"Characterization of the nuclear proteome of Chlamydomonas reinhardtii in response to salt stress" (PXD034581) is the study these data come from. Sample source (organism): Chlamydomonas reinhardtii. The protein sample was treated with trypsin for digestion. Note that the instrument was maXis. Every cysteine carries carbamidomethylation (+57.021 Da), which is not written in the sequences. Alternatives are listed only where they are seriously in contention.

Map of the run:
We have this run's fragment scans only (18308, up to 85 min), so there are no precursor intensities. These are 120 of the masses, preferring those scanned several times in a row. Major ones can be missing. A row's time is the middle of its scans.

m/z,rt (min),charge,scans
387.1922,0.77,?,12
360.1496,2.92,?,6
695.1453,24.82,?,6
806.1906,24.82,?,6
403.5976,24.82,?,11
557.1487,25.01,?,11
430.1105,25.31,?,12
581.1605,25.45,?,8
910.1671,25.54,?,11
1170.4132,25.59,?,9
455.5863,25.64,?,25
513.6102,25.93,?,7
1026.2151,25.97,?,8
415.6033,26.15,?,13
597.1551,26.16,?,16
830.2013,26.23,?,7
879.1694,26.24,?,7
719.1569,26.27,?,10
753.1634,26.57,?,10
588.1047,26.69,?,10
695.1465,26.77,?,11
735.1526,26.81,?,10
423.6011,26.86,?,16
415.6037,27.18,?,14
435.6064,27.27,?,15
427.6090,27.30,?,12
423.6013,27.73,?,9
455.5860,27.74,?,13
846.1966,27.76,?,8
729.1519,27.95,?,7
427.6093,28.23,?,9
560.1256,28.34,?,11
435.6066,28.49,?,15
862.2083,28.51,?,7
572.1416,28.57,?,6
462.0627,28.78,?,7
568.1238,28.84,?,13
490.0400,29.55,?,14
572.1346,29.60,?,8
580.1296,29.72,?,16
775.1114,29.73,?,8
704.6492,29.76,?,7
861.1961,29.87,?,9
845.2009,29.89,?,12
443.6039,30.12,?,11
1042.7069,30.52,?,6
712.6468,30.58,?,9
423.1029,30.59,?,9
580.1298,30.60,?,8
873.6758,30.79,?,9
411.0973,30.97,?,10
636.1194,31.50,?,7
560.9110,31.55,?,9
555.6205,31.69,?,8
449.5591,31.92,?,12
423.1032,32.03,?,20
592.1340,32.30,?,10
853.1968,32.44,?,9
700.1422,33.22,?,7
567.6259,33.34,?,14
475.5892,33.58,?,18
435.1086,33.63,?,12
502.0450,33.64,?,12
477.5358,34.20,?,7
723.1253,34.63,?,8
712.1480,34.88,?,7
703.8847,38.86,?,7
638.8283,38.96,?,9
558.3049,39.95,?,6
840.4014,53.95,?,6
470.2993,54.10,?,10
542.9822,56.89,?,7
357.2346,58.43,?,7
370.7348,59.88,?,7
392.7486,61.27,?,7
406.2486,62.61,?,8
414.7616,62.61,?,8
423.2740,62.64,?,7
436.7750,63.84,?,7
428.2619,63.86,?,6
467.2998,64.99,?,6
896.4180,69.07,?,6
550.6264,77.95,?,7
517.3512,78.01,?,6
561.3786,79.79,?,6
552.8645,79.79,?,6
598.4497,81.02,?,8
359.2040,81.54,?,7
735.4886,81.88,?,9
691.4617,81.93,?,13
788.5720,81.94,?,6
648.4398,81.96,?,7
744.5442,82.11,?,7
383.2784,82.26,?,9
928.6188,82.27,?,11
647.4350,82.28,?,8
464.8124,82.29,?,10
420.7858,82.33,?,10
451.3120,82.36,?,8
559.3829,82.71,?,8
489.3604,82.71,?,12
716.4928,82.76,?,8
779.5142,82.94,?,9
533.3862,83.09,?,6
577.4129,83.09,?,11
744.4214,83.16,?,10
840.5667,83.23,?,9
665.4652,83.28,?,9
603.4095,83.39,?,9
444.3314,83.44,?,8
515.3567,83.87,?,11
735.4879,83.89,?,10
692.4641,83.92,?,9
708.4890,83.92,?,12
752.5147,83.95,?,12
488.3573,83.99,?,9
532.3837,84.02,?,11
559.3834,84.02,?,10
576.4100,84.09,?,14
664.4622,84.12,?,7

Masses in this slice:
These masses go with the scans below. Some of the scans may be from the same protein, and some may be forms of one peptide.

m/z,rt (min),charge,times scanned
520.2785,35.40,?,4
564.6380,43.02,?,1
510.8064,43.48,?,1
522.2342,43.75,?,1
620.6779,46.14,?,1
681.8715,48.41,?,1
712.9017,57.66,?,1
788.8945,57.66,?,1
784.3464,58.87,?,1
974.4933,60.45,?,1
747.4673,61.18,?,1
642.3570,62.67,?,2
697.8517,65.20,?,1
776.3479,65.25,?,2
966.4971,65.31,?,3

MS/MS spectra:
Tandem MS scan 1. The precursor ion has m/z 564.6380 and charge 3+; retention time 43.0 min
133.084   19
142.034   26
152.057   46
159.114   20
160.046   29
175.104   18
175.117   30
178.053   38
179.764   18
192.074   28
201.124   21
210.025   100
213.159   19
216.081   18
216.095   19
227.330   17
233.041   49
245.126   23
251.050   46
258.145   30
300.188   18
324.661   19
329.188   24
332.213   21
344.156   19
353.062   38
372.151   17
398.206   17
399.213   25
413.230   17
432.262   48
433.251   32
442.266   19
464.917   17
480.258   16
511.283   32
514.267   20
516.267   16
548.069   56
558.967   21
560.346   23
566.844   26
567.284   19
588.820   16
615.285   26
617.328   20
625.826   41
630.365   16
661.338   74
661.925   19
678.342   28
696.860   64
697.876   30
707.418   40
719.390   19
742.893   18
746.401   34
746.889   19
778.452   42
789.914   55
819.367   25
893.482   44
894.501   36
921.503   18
Top candidate: LSVAAGGDKDAFKTVGR
Posterior probability: 99%
Alternative assignments: none
Protein: DEAD-box ATP-dependent RNA helicase 28 (CHLRE_10g420900v5, A0A2K3D959)
Ion assignments:
133.084   19 [none]
142.034   26 [none]
152.057   46 [none]
159.114   20 [none]
160.046   29 [none]
175.104   18 [none]
175.117   30 [y1]
178.053   38 [none]
179.764   18 [none]
192.074   28 [none]
201.124   21 [b2]
210.025   100 [none]
213.159   19 [none]
216.081   18 [none]
216.095   19 [none]
227.330   17 [none]
233.041   49 [none]
245.126   23 [none]
251.050   46 [none]
258.145   30 [int SVA]
300.188   18 [b3]
324.661   19 [none]
329.188   24 [none]
332.213   21 [none]
344.156   19 [none]
353.062   38 [none]
372.151   17 [none]
398.206   17 [none]
399.213   25 [none]
413.230   17 [none]
432.262   48 [y4]
433.251   32 [none]
442.266   19 [b5]
464.917   17 [none]
480.258   16 [none]
511.283   32 [none]
514.267   20 [none]
516.267   16 [none]
548.069   56 [none]
558.967   21 [precursor-17(3+)]
560.346   23 [y5]
566.844   26 [none]
567.284   19 [none]
588.820   16 [none]
615.285   26 [none]
617.328   20 [none]
625.826   41 [y12(2+)]
630.365   16 [none]
661.338   74 [y13(2+)]
661.925   19 [none]
678.342   28 [none]
696.860   64 [y14(2+)]
697.876   30 [none]
707.418   40 [y6]
719.390   19 [none]
742.893   18 [none]
746.401   34 [y15(2+)]
746.889   19 [none]
778.452   42 [y7]
789.914   55 [y16(2+)]
819.367   25 [none]
893.482   44 [y8]
894.501   36 [none]
921.503   18 [none]

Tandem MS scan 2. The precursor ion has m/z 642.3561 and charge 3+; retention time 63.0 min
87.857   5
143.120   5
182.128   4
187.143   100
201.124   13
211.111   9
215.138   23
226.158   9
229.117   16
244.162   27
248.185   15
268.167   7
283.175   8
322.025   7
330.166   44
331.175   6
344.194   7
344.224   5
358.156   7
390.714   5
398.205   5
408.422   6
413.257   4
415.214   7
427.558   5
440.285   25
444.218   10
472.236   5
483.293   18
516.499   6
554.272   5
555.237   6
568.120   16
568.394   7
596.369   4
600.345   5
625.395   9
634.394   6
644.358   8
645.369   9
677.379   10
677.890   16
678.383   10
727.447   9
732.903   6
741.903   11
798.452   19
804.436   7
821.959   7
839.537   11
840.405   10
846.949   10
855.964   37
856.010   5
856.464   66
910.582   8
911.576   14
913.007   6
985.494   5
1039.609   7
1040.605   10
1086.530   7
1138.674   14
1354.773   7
Top candidate: TLDLESQVEALTGKPVPK
Posterior probability: 99%
Alternative assignments: none
Protein: NSG17 protein (NSG17, Q65Z16)
Ion assignments:
87.857   5 [none]
143.120   5 [none]
182.128   4 [none]
187.143   100 [a2]
201.124   13 [int LD-28]
211.111   9 [none]
215.138   23 [b2]
226.158   9 [none]
229.117   16 [int LD]
244.162   27 [y2]
248.185   15 [none]
268.167   7 [none]
283.175   8 [int GKP]
322.025   7 [none]
330.166   44 [b3]
331.175   6 [none]
344.194   7 [none]
344.224   5 [none]
358.156   7 [int DLE]
390.714   5 [none]
398.205   5 [none]
408.422   6 [none]
413.257   4 [none]
415.214   7 [int EALT]
427.558   5 [none]
440.285   25 [y4]
444.218   10 [none]
472.236   5 [none]
483.293   18 [none]
516.499   6 [none]
554.272   5 [b5-18]
555.237   6 [none]
568.120   16 [none]
568.394   7 [none]
596.369   4 [none]
600.345   5 [none]
625.395   9 [y6]
634.394   6 [none]
644.358   8 [none]
645.369   9 [none]
677.379   10 [y13(2+)]
677.890   16 [none]
678.383   10 [none]
727.447   9 [none]
732.903   6 [y14-18(2+)]
741.903   11 [y14(2+)]
798.452   19 [y15(2+)]
804.436   7 [none]
821.959   7 [none]
839.537   11 [y8]
840.405   10 [none]
846.949   10 [y16-18(2+)]
855.964   37 [y16(2+)]
856.010   5 [none]
856.464   66 [y16(2+)+i]
910.582   8 [y9]
911.576   14 [none]
913.007   6 [none]
985.494   5 [none]
1039.609   7 [y10]
1040.605   10 [none]
1086.530   7 [b10]
1138.674   14 [y11]
1354.773   7 [none]

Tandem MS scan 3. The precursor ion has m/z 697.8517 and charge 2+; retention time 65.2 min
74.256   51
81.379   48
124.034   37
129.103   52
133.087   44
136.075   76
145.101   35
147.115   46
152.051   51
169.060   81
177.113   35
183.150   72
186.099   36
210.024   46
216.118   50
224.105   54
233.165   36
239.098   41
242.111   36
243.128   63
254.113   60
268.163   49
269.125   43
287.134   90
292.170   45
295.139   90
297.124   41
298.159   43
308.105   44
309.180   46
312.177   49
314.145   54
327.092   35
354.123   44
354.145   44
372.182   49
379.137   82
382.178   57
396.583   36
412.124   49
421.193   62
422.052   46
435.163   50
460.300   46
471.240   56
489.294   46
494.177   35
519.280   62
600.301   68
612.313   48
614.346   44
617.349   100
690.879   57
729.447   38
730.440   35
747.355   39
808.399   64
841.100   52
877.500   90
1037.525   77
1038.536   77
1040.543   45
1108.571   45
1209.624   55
Top candidate: ANTACFLEEVIK
Posterior probability: 99%
Alternative assignments: none
Protein: NSG17 protein (NSG17, Q65Z16)
Ion assignments:
74.256   51 [none]
81.379   48 [none]
124.034   37 [none]
129.103   52 [y1-18]
133.087   44 [none]
136.075   76 [none]
145.101   35 [none]
147.115   46 [y1]
152.051   51 [none]
169.060   81 [b2-17]
177.113   35 [none]
183.150   72 [none]
186.099   36 [none]
210.024   46 [none]
216.118   50 [none]
224.105   54 [none]
233.165   36 [none]
239.098   41 [none]
242.111   36 [none]
243.128   63 [none]
254.113   60 [none]
268.163   49 [none]
269.125   43 [b3-18]
287.134   90 [b3]
292.170   45 [none]
295.139   90 [none]
297.124   41 [none]
298.159   43 [none]
308.105   44 [none]
309.180   46 [none]
312.177   49 [none]
314.145   54 [none]
327.092   35 [none]
354.123   44 [none]
354.145   44 [none]
372.182   49 [none]
379.137   82 [none]
382.178   57 [none]
396.583   36 [none]
412.124   49 [none]
421.193   62 [int CFL]
422.052   46 [none]
435.163   50 [none]
460.300   46 [none]
471.240   56 [none]
489.294   46 [none]
494.177   35 [none]
519.280   62 [y8(2+)]
600.301   68 [none]
612.313   48 [none]
614.346   44 [none]
617.349   100 [y5]
690.879   57 [none]
729.447   38 [none]
730.440   35 [y6]
747.355   39 [none]
808.399   64 [none]
841.100   52 [none]
877.500   90 [y7]
1037.525   77 [y8]
1038.536   77 [y8+i]
1040.543   45 [none]
1108.571   45 [y9]
1209.624   55 [y10]

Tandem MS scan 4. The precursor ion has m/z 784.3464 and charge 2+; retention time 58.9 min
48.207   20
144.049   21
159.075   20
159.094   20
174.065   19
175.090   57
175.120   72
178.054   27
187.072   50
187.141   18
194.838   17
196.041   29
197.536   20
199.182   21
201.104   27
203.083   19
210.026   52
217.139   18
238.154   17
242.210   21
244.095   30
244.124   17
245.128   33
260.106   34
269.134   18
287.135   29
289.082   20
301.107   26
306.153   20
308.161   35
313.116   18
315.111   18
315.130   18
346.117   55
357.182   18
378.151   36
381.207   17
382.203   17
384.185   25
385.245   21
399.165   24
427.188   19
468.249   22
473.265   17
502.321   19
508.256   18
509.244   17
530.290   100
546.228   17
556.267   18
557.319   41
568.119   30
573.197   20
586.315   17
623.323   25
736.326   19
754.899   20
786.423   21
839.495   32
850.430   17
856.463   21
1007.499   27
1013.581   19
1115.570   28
Top candidate: AMGEGDSALDIM(ox)WR
Posterior probability: 85%
Alternative assignments: none
Protein: 40S ribosomal protein S21 (CHLRE_03g203450v5, A8IXG3)
Ion assignments:
48.207   20 [none]
144.049   21 [none]
159.075   20 [none]
159.094   20 [imm(W)]
174.065   19 [none]
175.090   57 [a2]
175.120   72 [y1]
178.054   27 [none]
187.072   50 [none]
187.141   18 [none]
194.838   17 [none]
196.041   29 [none]
197.536   20 [none]
199.182   21 [none]
201.104   27 [none]
203.083   19 [b2]
210.026   52 [none]
217.139   18 [none]
238.154   17 [none]
242.210   21 [none]
244.095   30 [none]
244.124   17 [none]
245.128   33 [none]
260.106   34 [b3]
269.134   18 [none]
287.135   29 [none]
289.082   20 [none]
301.107   26 [none]
306.153   20 [none]
308.161   35 [none]
313.116   18 [none]
315.111   18 [none]
315.130   18 [none]
346.117   55 [none]
357.182   18 [none]
378.151   36 [none]
381.207   17 [none]
382.203   17 [none]
384.185   25 [none]
385.245   21 [none]
399.165   24 [none]
427.188   19 [none]
468.249   22 [none]
473.265   17 [none]
502.321   19 [none]
508.256   18 [none]
509.244   17 [none]
530.290   100 [none]
546.228   17 [none]
556.267   18 [none]
557.319   41 [y4-64]
568.119   30 [none]
573.197   20 [none]
586.315   17 [none]
623.323   25 [none]
736.326   19 [none]
754.899   20 [none]
786.423   21 [none]
839.495   32 [none]
850.430   17 [none]
856.463   21 [y7-64]
1007.499   27 [y8]
1013.581   19 [none]
1115.570   28 [none]

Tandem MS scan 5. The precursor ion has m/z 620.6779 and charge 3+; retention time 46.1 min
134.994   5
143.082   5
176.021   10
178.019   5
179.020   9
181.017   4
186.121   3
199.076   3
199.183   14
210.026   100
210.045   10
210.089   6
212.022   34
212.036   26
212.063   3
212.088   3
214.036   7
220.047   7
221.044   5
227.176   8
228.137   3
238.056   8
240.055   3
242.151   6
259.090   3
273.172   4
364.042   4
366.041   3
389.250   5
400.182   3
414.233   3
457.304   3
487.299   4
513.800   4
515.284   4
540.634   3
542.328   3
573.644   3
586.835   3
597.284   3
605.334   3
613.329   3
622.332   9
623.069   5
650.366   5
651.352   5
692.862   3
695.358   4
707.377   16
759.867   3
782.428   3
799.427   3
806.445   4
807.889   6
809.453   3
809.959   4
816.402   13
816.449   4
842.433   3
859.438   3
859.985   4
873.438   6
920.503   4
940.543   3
Top candidate: AAVAGKDLTLNVGYSKPR
Posterior probability: 90%
Alternative assignments: none
Protein: Large ribosomal subunit protein uL6 alpha-beta domain-containing protein (CHLRE_09g415950v5, A8J503)
Ion assignments:
134.994   5 [none]
143.082   5 [b2]
176.021   10 [none]
178.019   5 [none]
179.020   9 [none]
181.017   4 [none]
186.121   3 [none]
199.076   3 [none]
199.183   14 [none]
210.026   100 [none]
210.045   10 [none]
210.089   6 [none]
212.022   34 [none]
212.036   26 [none]
212.063   3 [none]
212.088   3 [none]
214.036   7 [none]
220.047   7 [none]
221.044   5 [none]
227.176   8 [none]
228.137   3 [none]
238.056   8 [none]
240.055   3 [none]
242.151   6 [b3]
259.090   3 [none]
273.172   4 [none]
364.042   4 [none]
366.041   3 [none]
389.250   5 [none]
400.182   3 [none]
414.233   3 [b9(2+)]
457.304   3 [none]
487.299   4 [y4]
513.800   4 [none]
515.284   4 [none]
540.634   3 [none]
542.328   3 [none]
573.644   3 [none]
586.835   3 [none]
597.284   3 [none]
605.334   3 [none]
613.329   3 [b7]
622.332   9 [none]
623.069   5 [none]
650.366   5 [y5]
651.352   5 [none]
692.862   3 [none]
695.358   4 [none]
707.377   16 [y6]
759.867   3 [none]
782.428   3 [none]
799.427   3 [none]
806.445   4 [y7]
807.889   6 [none]
809.453   3 [b9-18]
809.959   4 [y15(2+)]
816.402   13 [none]
816.449   4 [none]
842.433   3 [none]
859.438   3 [none]
859.985   4 [none]
873.438   6 [none]
920.503   4 [y8]
940.543   3 [b10]

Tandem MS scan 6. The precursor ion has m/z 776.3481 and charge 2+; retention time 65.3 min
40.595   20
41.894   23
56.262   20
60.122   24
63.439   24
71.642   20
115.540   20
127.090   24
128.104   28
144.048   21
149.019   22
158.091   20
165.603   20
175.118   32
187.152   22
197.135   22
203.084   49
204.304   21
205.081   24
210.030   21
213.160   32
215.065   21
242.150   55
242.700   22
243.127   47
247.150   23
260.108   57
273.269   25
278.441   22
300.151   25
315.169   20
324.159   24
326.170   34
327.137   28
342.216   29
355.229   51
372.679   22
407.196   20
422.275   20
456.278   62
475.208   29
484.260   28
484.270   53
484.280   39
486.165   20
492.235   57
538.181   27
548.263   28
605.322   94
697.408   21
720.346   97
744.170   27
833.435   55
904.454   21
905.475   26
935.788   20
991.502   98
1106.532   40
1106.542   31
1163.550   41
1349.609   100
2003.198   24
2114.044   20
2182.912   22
Against scan 4, the neutral mass is about 16.00 Da lighter. Recurring here: scan 4's b2, b3 and y1. Shifted by that mass: that scan's y8 to 991.50.
Top candidate: AMGEGDSALDIMWR
Posterior probability: 99%
Alternative assignments: none
Protein: 40S ribosomal protein S21 (CHLRE_03g203450v5, A8IXG3)
Ion assignments:
40.595   20 [none]
41.894   23 [none]
56.262   20 [none]
60.122   24 [none]
63.439   24 [none]
71.642   20 [none]
115.540   20 [none]
127.090   24 [none]
128.104   28 [none]
144.048   21 [none]
149.019   22 [none]
158.091   20 [y1-17]
165.603   20 [none]
175.118   32 [y1]
187.152   22 [none]
197.135   22 [none]
203.084   49 [b2]
204.304   21 [none]
205.081   24 [none]
210.030   21 [none]
213.160   32 [none]
215.065   21 [none]
242.150   55 [none]
242.700   22 [none]
243.127   47 [none]
247.150   23 [none]
260.108   57 [b3]
273.269   25 [none]
278.441   22 [none]
300.151   25 [none]
315.169   20 [none]
324.159   24 [none]
326.170   34 [none]
327.137   28 [none]
342.216   29 [none]
355.229   51 [none]
372.679   22 [none]
407.196   20 [none]
422.275   20 [none]
456.278   62 [none]
475.208   29 [y3-17]
484.260   28 [none]
484.270   53 [none]
484.280   39 [none]
486.165   20 [none]
492.235   57 [y3]
538.181   27 [none]
548.263   28 [none]
605.322   94 [y4]
697.408   21 [none]
720.346   97 [y5]
744.170   27 [none]
833.435   55 [y6]
904.454   21 [y7]
905.475   26 [none]
935.788   20 [none]
991.502   98 [y8]
1106.532   40 [y9]
1106.542   31 [none]
1163.550   41 [y10]
1349.609   100 [y12]
2003.198   24 [none]
2114.044   20 [none]
2182.912   22 [none]

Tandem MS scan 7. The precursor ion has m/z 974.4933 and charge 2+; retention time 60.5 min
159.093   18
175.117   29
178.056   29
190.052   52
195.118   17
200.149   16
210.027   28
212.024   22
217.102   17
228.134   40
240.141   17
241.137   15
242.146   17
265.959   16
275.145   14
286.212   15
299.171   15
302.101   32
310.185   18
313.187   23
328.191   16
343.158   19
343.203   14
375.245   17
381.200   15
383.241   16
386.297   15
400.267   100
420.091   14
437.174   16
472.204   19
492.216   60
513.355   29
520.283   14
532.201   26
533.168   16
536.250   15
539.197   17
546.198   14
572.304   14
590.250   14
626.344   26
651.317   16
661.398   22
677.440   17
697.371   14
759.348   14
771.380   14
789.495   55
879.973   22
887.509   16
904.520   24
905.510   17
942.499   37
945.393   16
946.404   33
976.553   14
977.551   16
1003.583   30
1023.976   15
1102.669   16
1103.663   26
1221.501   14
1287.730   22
Top candidate: (ac)-M(ox)INDEGQVVDLYIPRK
Posterior probability: 99%
Alternative assignments: none
Protein: 40S ribosomal protein S21 (CHLRE_03g203450v5, A8IXG3)
Ion assignments:
159.093   18 [none]
175.117   29 [none]
178.056   29 [none]
190.052   52 [b1]
195.118   17 [none]
200.149   16 [none]
210.027   28 [none]
212.024   22 [none]
217.102   17 [none]
228.134   40 [none]
240.141   17 [none]
241.137   15 [none]
242.146   17 [none]
265.959   16 [none]
275.145   14 [a2]
286.212   15 [none]
299.171   15 [none]
302.101   32 [none]
310.185   18 [none]
313.187   23 [none]
328.191   16 [none]
343.158   19 [int IND]
343.203   14 [none]
375.245   17 [none]
381.200   15 [none]
383.241   16 [y3-17]
386.297   15 [none]
400.267   100 [y3]
420.091   14 [none]
437.174   16 [none]
472.204   19 [int INDE]
492.216   60 [none]
513.355   29 [y4]
520.283   14 [none]
532.201   26 [b4]
533.168   16 [none]
536.250   15 [none]
539.197   17 [none]
546.198   14 [none]
572.304   14 [none]
590.250   14 [none]
626.344   26 [none]
651.317   16 [none]
661.398   22 [none]
677.440   17 [none]
697.371   14 [none]
759.348   14 [none]
771.380   14 [none]
789.495   55 [y6]
879.973   22 [y15(2+)]
887.509   16 [y7-17]
904.520   24 [y7]
905.510   17 [none]
942.499   37 [precursor-64(2+)]
945.393   16 [b8]
946.404   33 [none]
976.553   14 [none]
977.551   16 [none]
1003.583   30 [y8]
1023.976   15 [none]
1102.669   16 [y9]
1103.663   26 [none]
1221.501   14 [none]
1287.730   22 [y11]

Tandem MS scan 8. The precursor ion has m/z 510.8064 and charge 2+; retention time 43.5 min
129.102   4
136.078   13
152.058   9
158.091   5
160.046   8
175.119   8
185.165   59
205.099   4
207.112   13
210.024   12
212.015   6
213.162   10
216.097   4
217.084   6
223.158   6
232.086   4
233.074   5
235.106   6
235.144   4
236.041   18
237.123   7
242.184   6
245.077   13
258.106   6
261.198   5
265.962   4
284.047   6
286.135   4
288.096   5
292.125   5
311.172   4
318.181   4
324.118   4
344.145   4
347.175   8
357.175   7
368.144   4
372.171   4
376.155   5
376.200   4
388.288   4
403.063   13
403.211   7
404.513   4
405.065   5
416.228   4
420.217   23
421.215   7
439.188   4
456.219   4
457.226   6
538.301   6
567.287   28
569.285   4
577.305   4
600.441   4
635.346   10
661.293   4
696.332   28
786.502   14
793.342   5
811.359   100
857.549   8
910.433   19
Top candidate: YAGEVIKLK
Posterior probability: 90%
Alternative assignments: none
Protein: Large ribosomal subunit protein uL6 alpha-beta domain-containing protein (CHLRE_09g415950v5, A8J503)
Ion assignments:
129.102   4 [y1-18]
136.078   13 [imm(Y)]
152.058   9 [none]
158.091   5 [none]
160.046   8 [none]
175.119   8 [none]
185.165   59 [none]
205.099   4 [none]
207.112   13 [a2]
210.024   12 [none]
212.015   6 [none]
213.162   10 [none]
216.097   4 [none]
217.084   6 [none]
223.158   6 [none]
232.086   4 [none]
233.074   5 [none]
235.106   6 [b2]
235.144   4 [none]
236.041   18 [none]
237.123   7 [none]
242.184   6 [y2-18]
245.077   13 [none]
258.106   6 [none]
261.198   5 [none]
265.962   4 [none]
284.047   6 [none]
286.135   4 [none]
288.096   5 [none]
292.125   5 [b3]
311.172   4 [none]
318.181   4 [none]
324.118   4 [none]
344.145   4 [none]
347.175   8 [none]
357.175   7 [none]
368.144   4 [none]
372.171   4 [none]
376.155   5 [none]
376.200   4 [none]
388.288   4 [y3]
403.063   13 [none]
403.211   7 [none]
404.513   4 [none]
405.065   5 [none]
416.228   4 [none]
420.217   23 [none]
421.215   7 [none]
439.188   4 [none]
456.219   4 [none]
457.226   6 [none]
538.301   6 [none]
567.287   28 [none]
569.285   4 [none]
577.305   4 [none]
600.441   4 [y5]
635.346   10 [none]
661.293   4 [none]
696.332   28 [none]
786.502   14 [y7]
793.342   5 [none]
811.359   100 [none]
857.549   8 [y8]
910.433   19 [none]

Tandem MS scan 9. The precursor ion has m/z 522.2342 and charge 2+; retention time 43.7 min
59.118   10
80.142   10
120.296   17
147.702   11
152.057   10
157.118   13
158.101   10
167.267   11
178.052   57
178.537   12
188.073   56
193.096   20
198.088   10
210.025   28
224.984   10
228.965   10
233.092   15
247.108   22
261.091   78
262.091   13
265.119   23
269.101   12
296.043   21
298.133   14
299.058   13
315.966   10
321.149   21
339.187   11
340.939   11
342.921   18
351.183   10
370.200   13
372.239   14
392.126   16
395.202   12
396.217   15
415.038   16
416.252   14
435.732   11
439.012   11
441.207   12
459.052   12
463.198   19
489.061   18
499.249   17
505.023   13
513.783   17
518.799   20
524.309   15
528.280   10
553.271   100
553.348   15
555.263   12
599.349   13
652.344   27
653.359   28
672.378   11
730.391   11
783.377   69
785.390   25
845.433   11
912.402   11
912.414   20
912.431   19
Top candidate: MEMVGTGYR
Posterior probability: 99%
Alternative assignments: none
Protein: Large ribosomal subunit protein uL6 alpha-beta domain-containing protein (CHLRE_09g415950v5, A8J503)
Ion assignments:
59.118   10 [none]
80.142   10 [none]
120.296   17 [none]
147.702   11 [none]
152.057   10 [none]
157.118   13 [none]
158.101   10 [none]
167.267   11 [none]
178.052   57 [none]
178.537   12 [none]
188.073   56 [none]
193.096   20 [none]
198.088   10 [none]
210.025   28 [none]
224.984   10 [none]
228.965   10 [none]
233.092   15 [a2]
247.108   22 [none]
261.091   78 [b2]
262.091   13 [none]
265.119   23 [none]
269.101   12 [none]
296.043   21 [none]
298.133   14 [none]
299.058   13 [none]
315.966   10 [none]
321.149   21 [y2-17]
339.187   11 [none]
340.939   11 [none]
342.921   18 [none]
351.183   10 [none]
370.200   13 [none]
372.239   14 [none]
392.126   16 [b3]
395.202   12 [y3]
396.217   15 [none]
415.038   16 [none]
416.252   14 [none]
435.732   11 [none]
439.012   11 [none]
441.207   12 [none]
459.052   12 [none]
463.198   19 [none]
489.061   18 [none]
499.249   17 [none]
505.023   13 [none]
513.783   17 [none]
518.799   20 [none]
524.309   15 [none]
528.280   10 [none]
553.271   100 [y5]
553.348   15 [none]
555.263   12 [none]
599.349   13 [none]
652.344   27 [y6]
653.359   28 [none]
672.378   11 [none]
730.391   11 [none]
783.377   69 [y7]
785.390   25 [none]
845.433   11 [none]
912.402   11 [none]
912.414   20 [none]
912.431   19 [y8]

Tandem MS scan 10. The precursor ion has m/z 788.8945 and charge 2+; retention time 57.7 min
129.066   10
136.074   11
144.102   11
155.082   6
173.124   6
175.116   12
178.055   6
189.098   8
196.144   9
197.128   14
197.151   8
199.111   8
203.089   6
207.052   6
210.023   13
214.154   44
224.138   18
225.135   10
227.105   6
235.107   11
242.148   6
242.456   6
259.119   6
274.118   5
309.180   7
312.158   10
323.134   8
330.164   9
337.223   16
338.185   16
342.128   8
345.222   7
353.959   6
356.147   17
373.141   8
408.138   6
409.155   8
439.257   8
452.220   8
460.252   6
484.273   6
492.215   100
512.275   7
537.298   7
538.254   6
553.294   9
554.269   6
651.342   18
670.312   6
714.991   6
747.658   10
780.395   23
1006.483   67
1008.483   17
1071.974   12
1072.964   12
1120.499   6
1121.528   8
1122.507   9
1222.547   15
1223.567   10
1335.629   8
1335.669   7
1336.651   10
Top candidate: QIITDPEELAEYR
Posterior probability: 99%
Alternative assignments: none
Protein: Crooked neck protein (CHLRE_14g621000v5, A0A2K3CXZ4)
Ion assignments:
129.066   10 [none]
136.074   11 [imm(Y)]
144.102   11 [none]
155.082   6 [none]
173.124   6 [none]
175.116   12 [y1]
178.055   6 [none]
189.098   8 [none]
196.144   9 [none]
197.128   14 [none]
197.151   8 [none]
199.111   8 [none]
203.089   6 [none]
207.052   6 [none]
210.023   13 [none]
214.154   44 [a2]
224.138   18 [b2-18]
225.135   10 [none]
227.105   6 [none]
235.107   11 [none]
242.148   6 [b2]
242.456   6 [none]
259.119   6 [none]
274.118   5 [none]
309.180   7 [none]
312.158   10 [none]
323.134   8 [none]
330.164   9 [int ITD]
337.223   16 [b3-18]
338.185   16 [y2]
342.128   8 [int DPE]
345.222   7 [none]
353.959   6 [none]
356.147   17 [none]
373.141   8 [none]
408.138   6 [none]
409.155   8 [none]
439.257   8 [b4-17]
452.220   8 [none]
460.252   6 [none]
484.273   6 [none]
492.215   100 [none]
512.275   7 [none]
537.298   7 [none]
538.254   6 [y4]
553.294   9 [b5-18]
554.269   6 [b5-17]
651.342   18 [y5]
670.312   6 [none]
714.991   6 [none]
747.658   10 [none]
780.395   23 [y6]
1006.483   67 [y8]
1008.483   17 [none]
1071.974   12 [none]
1072.964   12 [none]
1120.499   6 [none]
1121.528   8 [y9]
1122.507   9 [none]
1222.547   15 [y10]
1223.567   10 [none]
1335.629   8 [y11]
1335.669   7 [none]
1336.651   10 [none]

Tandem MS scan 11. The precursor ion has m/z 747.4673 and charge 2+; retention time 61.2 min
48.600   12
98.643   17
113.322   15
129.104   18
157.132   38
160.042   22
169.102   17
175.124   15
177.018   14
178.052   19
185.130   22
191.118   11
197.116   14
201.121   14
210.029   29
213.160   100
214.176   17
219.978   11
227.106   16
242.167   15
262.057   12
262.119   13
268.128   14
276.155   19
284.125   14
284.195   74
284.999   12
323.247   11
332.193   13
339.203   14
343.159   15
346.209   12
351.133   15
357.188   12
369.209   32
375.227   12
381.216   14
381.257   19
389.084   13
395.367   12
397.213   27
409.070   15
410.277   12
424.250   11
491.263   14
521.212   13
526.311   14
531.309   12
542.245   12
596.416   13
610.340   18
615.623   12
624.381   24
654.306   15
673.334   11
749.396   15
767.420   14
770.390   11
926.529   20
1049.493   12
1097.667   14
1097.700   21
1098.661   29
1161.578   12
Top candidate: VLAIPEGLKVVVEK
Posterior probability: 90%
Alternative assignments: none
Protein: Large ribosomal subunit protein uL6 alpha-beta domain-containing protein (CHLRE_09g415950v5, A8J503)
Ion assignments:
48.600   12 [none]
98.643   17 [none]
113.322   15 [none]
129.104   18 [y1-18]
157.132   38 [none]
160.042   22 [none]
169.102   17 [none]
175.124   15 [none]
177.018   14 [none]
178.052   19 [none]
185.130   22 [none]
191.118   11 [none]
197.116   14 [none]
201.121   14 [none]
210.029   29 [none]
213.160   100 [b2]
214.176   17 [none]
219.978   11 [none]
227.106   16 [none]
242.167   15 [none]
262.057   12 [none]
262.119   13 [none]
268.128   14 [none]
276.155   19 [y2]
284.125   14 [none]
284.195   74 [b3]
284.999   12 [none]
323.247   11 [none]
332.193   13 [none]
339.203   14 [none]
343.159   15 [none]
346.209   12 [none]
351.133   15 [none]
357.188   12 [none]
369.209   32 [none]
375.227   12 [y3]
381.216   14 [none]
381.257   19 [none]
389.084   13 [none]
395.367   12 [none]
397.213   27 [none]
409.070   15 [none]
410.277   12 [none]
424.250   11 [none]
491.263   14 [none]
521.212   13 [none]
526.311   14 [none]
531.309   12 [none]
542.245   12 [none]
596.416   13 [none]
610.340   18 [none]
615.623   12 [none]
624.381   24 [none]
654.306   15 [none]
673.334   11 [none]
749.396   15 [none]
767.420   14 [none]
770.390   11 [none]
926.529   20 [none]
1049.493   12 [none]
1097.667   14 [y10]
1097.700   21 [none]
1098.661   29 [none]
1161.578   12 [none]

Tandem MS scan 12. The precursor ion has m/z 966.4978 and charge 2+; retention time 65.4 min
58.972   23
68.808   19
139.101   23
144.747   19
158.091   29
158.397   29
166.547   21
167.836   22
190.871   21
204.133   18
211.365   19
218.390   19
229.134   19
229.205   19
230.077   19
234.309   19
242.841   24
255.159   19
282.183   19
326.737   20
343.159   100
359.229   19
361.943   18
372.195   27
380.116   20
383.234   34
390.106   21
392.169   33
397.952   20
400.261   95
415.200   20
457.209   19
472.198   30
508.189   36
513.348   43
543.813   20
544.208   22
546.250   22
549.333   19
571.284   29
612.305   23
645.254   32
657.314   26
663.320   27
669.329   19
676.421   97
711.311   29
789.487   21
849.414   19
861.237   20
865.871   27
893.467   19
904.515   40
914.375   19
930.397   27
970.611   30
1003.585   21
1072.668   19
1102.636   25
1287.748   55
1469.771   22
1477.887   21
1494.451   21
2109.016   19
Against scan 7, the neutral mass is about 15.99 Da lighter. Recurring here: scan 7's y3, y4, y6, y7, y8 and y11.
Top candidate: (ac)-MINDEGQVVDLYIPRK
Posterior probability: 90%
Alternative assignments: none
Protein: 40S ribosomal protein S21 (CHLRE_03g203450v5, A8IXG3)
Ion assignments:
58.972   23 [none]
68.808   19 [none]
139.101   23 [none]
144.747   19 [none]
158.091   29 [none]
158.397   29 [none]
166.547   21 [none]
167.836   22 [none]
190.871   21 [none]
204.133   18 [none]
211.365   19 [none]
218.390   19 [none]
229.134   19 [none]
229.205   19 [none]
230.077   19 [none]
234.309   19 [none]
242.841   24 [none]
255.159   19 [none]
282.183   19 [none]
326.737   20 [none]
343.159   100 [int IND]
359.229   19 [none]
361.943   18 [none]
372.195   27 [none]
380.116   20 [none]
383.234   34 [y3-17]
390.106   21 [none]
392.169   33 [none]
397.952   20 [none]
400.261   95 [y3]
415.200   20 [none]
457.209   19 [none]
472.198   30 [int INDE]
508.189   36 [none]
513.348   43 [y4]
543.813   20 [none]
544.208   22 [none]
546.250   22 [none]
549.333   19 [none]
571.284   29 [none]
612.305   23 [none]
645.254   32 [b5]
657.314   26 [none]
663.320   27 [none]
669.329   19 [none]
676.421   97 [y5]
711.311   29 [none]
789.487   21 [y6]
849.414   19 [none]
861.237   20 [none]
865.871   27 [none]
893.467   19 [none]
904.515   40 [y7]
914.375   19 [none]
930.397   27 [none]
970.611   30 [none]
1003.585   21 [y8]
1072.668   19 [none]
1102.636   25 [y9]
1287.748   55 [y11]
1469.771   22 [none]
1477.887   21 [none]
1494.451   21 [none]
2109.016   19 [none]

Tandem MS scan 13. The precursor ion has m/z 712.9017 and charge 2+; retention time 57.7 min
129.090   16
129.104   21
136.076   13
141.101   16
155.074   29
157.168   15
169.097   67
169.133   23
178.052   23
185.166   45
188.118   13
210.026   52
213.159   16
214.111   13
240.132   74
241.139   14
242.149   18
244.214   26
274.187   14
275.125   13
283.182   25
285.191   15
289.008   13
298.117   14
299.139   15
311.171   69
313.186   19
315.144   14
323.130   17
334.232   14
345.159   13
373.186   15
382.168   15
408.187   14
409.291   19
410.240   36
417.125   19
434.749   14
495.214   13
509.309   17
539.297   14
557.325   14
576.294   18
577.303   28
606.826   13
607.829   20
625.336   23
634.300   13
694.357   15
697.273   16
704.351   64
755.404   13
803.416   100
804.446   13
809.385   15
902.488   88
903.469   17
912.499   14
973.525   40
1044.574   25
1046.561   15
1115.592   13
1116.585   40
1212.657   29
Top candidate: LVPAAAVVQWQSR
Posterior probability: 99%
Alternative assignments: none
Protein: DEAD-box ATP-dependent RNA helicase 28 (CHLRE_10g420900v5, A0A2K3D959)
Ion assignments:
129.090   16 [none]
129.104   21 [none]
136.076   13 [none]
141.101   16 [none]
155.074   29 [none]
157.168   15 [none]
169.097   67 [none]
169.133   23 [none]
178.052   23 [none]
185.166   45 [a2]
188.118   13 [none]
210.026   52 [none]
213.159   16 [b2]
214.111   13 [none]
240.132   74 [none]
241.139   14 [none]
242.149   18 [int AAV]
244.214   26 [none]
274.187   14 [none]
275.125   13 [none]
283.182   25 [none]
285.191   15 [none]
289.008   13 [none]
298.117   14 [none]
299.139   15 [none]
311.171   69 [int PAAA]
313.186   19 [int AAAV]
315.144   14 [none]
323.130   17 [none]
334.232   14 [none]
345.159   13 [none]
373.186   15 [y3-17]
382.168   15 [none]
408.187   14 [none]
409.291   19 [none]
410.240   36 [int PAAAV]
417.125   19 [none]
434.749   14 [none]
495.214   13 [none]
509.309   17 [int PAAAVV]
539.297   14 [none]
557.325   14 [none]
576.294   18 [y4]
577.303   28 [none]
606.826   13 [y11(2+)]
607.829   20 [none]
625.336   23 [none]
634.300   13 [none]
694.357   15 [none]
697.273   16 [none]
704.351   64 [y5]
755.404   13 [none]
803.416   100 [y6]
804.446   13 [none]
809.385   15 [none]
902.488   88 [y7]
903.469   17 [none]
912.499   14 [none]
973.525   40 [y8]
1044.574   25 [y9]
1046.561   15 [none]
1115.592   13 [y10]
1116.585   40 [none]
1212.657   29 [y11]

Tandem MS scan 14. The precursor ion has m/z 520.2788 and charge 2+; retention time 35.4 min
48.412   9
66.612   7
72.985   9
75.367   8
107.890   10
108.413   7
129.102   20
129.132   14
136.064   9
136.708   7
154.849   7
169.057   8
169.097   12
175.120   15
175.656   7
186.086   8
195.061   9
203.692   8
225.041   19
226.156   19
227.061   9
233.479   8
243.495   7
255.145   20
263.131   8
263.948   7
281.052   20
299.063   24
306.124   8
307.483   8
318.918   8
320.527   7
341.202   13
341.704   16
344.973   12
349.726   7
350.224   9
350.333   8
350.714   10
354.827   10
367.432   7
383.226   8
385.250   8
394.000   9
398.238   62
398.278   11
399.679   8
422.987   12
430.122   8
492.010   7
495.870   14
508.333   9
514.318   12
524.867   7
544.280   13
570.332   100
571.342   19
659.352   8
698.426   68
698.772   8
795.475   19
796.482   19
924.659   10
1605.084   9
Top candidate: (ac)-SDPKGQLPR
Posterior probability: 80%
Alternative assignments: none
Protein: Crooked neck protein (CHLRE_14g621000v5, A0A2K3CXZ4), if the peptide is right
Ion assignments:
48.412   9 [none]
66.612   7 [none]
72.985   9 [none]
75.367   8 [none]
107.890   10 [none]
108.413   7 [none]
129.102   20 [none]
129.132   14 [none]
136.064   9 [none]
136.708   7 [none]
154.849   7 [none]
169.057   8 [none]
169.097   12 [none]
175.120   15 [y1]
175.656   7 [none]
186.086   8 [none]
195.061   9 [none]
203.692   8 [none]
225.041   19 [none]
226.156   19 [none]
227.061   9 [b2-18]
233.479   8 [none]
243.495   7 [none]
255.145   20 [y2-17]
263.131   8 [none]
263.948   7 [none]
281.052   20 [none]
299.063   24 [none]
306.124   8 [none]
307.483   8 [none]
318.918   8 [none]
320.527   7 [none]
341.202   13 [y6-17(2+)]
341.704   16 [none]
344.973   12 [none]
349.726   7 [y6(2+)]
350.224   9 [none]
350.333   8 [none]
350.714   10 [none]
354.827   10 [none]
367.432   7 [none]
383.226   8 [none]
385.250   8 [y3]
394.000   9 [none]
398.238   62 [y7(2+)]
398.278   11 [none]
399.679   8 [none]
422.987   12 [none]
430.122   8 [none]
492.010   7 [none]
495.870   14 [none]
508.333   9 [none]
514.318   12 [none]
524.867   7 [none]
544.280   13 [none]
570.332   100 [y5]
571.342   19 [none]
659.352   8 [none]
698.426   68 [y6]
698.772   8 [none]
795.475   19 [y7]
796.482   19 [y7+i]
924.659   10 [none]
1605.084   9 [none]

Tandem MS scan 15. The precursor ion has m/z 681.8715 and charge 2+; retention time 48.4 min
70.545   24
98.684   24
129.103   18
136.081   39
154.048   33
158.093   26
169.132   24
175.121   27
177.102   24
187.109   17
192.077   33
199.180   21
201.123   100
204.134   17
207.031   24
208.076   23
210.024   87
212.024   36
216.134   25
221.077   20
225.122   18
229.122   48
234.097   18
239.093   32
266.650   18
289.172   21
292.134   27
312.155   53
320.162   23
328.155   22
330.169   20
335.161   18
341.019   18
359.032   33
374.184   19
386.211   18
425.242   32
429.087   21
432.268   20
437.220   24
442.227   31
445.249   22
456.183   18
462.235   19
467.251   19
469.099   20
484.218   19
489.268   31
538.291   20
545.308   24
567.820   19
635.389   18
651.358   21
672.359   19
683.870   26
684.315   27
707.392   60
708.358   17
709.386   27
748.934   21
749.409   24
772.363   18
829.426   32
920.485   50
Top candidate: DLTLNVGYSKPR
Posterior probability: 90%
Alternative assignments: none
Protein: Large ribosomal subunit protein uL6 alpha-beta domain-containing protein (CHLRE_09g415950v5, A8J503)
Ion assignments:
70.545   24 [none]
98.684   24 [none]
129.103   18 [none]
136.081   39 [none]
154.048   33 [none]
158.093   26 [y1-17]
169.132   24 [none]
175.121   27 [y1]
177.102   24 [none]
187.109   17 [none]
192.077   33 [none]
199.180   21 [none]
201.123   100 [a2]
204.134   17 [none]
207.031   24 [none]
208.076   23 [none]
210.024   87 [none]
212.024   36 [none]
216.134   25 [none]
221.077   20 [none]
225.122   18 [none]
229.122   48 [b2]
234.097   18 [none]
239.093   32 [none]
266.650   18 [none]
289.172   21 [none]
292.134   27 [none]
312.155   53 [b3-18]
320.162   23 [int VGY]
328.155   22 [none]
330.169   20 [b3]
335.161   18 [none]
341.019   18 [none]
359.032   33 [none]
374.184   19 [none]
386.211   18 [none]
425.242   32 [b4-18]
429.087   21 [none]
432.268   20 [none]
437.220   24 [none]
442.227   31 [none]
445.249   22 [none]
456.183   18 [none]
462.235   19 [none]
467.251   19 [none]
469.099   20 [none]
484.218   19 [none]
489.268   31 [none]
538.291   20 [none]
545.308   24 [none]
567.820   19 [y10(2+)]
635.389   18 [none]
651.358   21 [none]
672.359   19 [none]
683.870   26 [none]
684.315   27 [none]
707.392   60 [y6]
708.358   17 [none]
709.386   27 [none]
748.934   21 [none]
749.409   24 [none]
772.363   18 [none]
829.426   32 [none]
920.485   50 [none]

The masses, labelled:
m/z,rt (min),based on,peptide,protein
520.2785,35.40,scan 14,(ac)-SDPKGQLPR (uncertain),"Crooked neck protein (A0A2K3CXZ4), if the peptide is right"
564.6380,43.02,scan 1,LSVAAGGDKDAFKTVGR,DEAD-box ATP-dependent RNA helicase 28 (A0A2K3D959)
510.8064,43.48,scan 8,YAGEVIKLK,Large ribosomal subunit protein uL6 alpha-beta domain-containing protein (A8J503)
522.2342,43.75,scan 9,MEMVGTGYR,Large ribosomal subunit protein uL6 alpha-beta domain-containing protein (A8J503)
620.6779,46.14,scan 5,AAVAGKDLTLNVGYSKPR,Large ribosomal subunit protein uL6 alpha-beta domain-containing protein (A8J503)
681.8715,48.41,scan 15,DLTLNVGYSKPR,Large ribosomal subunit protein uL6 alpha-beta domain-containing protein (A8J503)
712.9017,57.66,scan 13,LVPAAAVVQWQSR,DEAD-box ATP-dependent RNA helicase 28 (A0A2K3D959)
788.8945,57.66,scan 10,QIITDPEELAEYR,Crooked neck protein (A0A2K3CXZ4)
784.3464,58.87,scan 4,AMGEGDSALDIM(ox)WR,40S ribosomal protein S21 (A8IXG3)
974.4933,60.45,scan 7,(ac)-M(ox)INDEGQVVDLYIPRK,40S ribosomal protein S21 (A8IXG3)
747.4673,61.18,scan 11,VLAIPEGLKVVVEK,Large ribosomal subunit protein uL6 alpha-beta domain-containing protein (A8J503)
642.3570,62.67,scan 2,TLDLESQVEALTGKPVPK,NSG17
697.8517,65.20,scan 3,ANTACFLEEVIK,NSG17
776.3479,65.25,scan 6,AMGEGDSALDIMWR,40S ribosomal protein S21 (A8IXG3)
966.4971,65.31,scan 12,(ac)-MINDEGQVVDLYIPRK,40S ribosomal protein S21 (A8IXG3)

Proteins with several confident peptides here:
- Scans 1 and 13: 2 peptides of DEAD-box ATP-dependent RNA helicase 28 (CHLRE_10g420900v5, A0A2K3D959). These scans cover residues 652-664 and 877-893 of its 929 residues.
- Scans 2 and 3: 2 peptides of NSG17 protein (NSG17, Q65Z16). These scans cover residues 169-180 and 189-206 of its 535 residues.
- Scans 4, 6, 7 and 12: 2 peptides of 40S ribosomal protein S21 (CHLRE_03g203450v5, A8IXG3). These scans cover residues 1-16 and 60-73 of its 82 residues.
- Scans 5, 8, 9, 11 and 15: 5 peptides of Large ribosomal subunit protein uL6 alpha-beta domain-containing protein (CHLRE_09g415950v5, A8J503). These scans cover residues 112-152 and 189-197 of its 207 residues.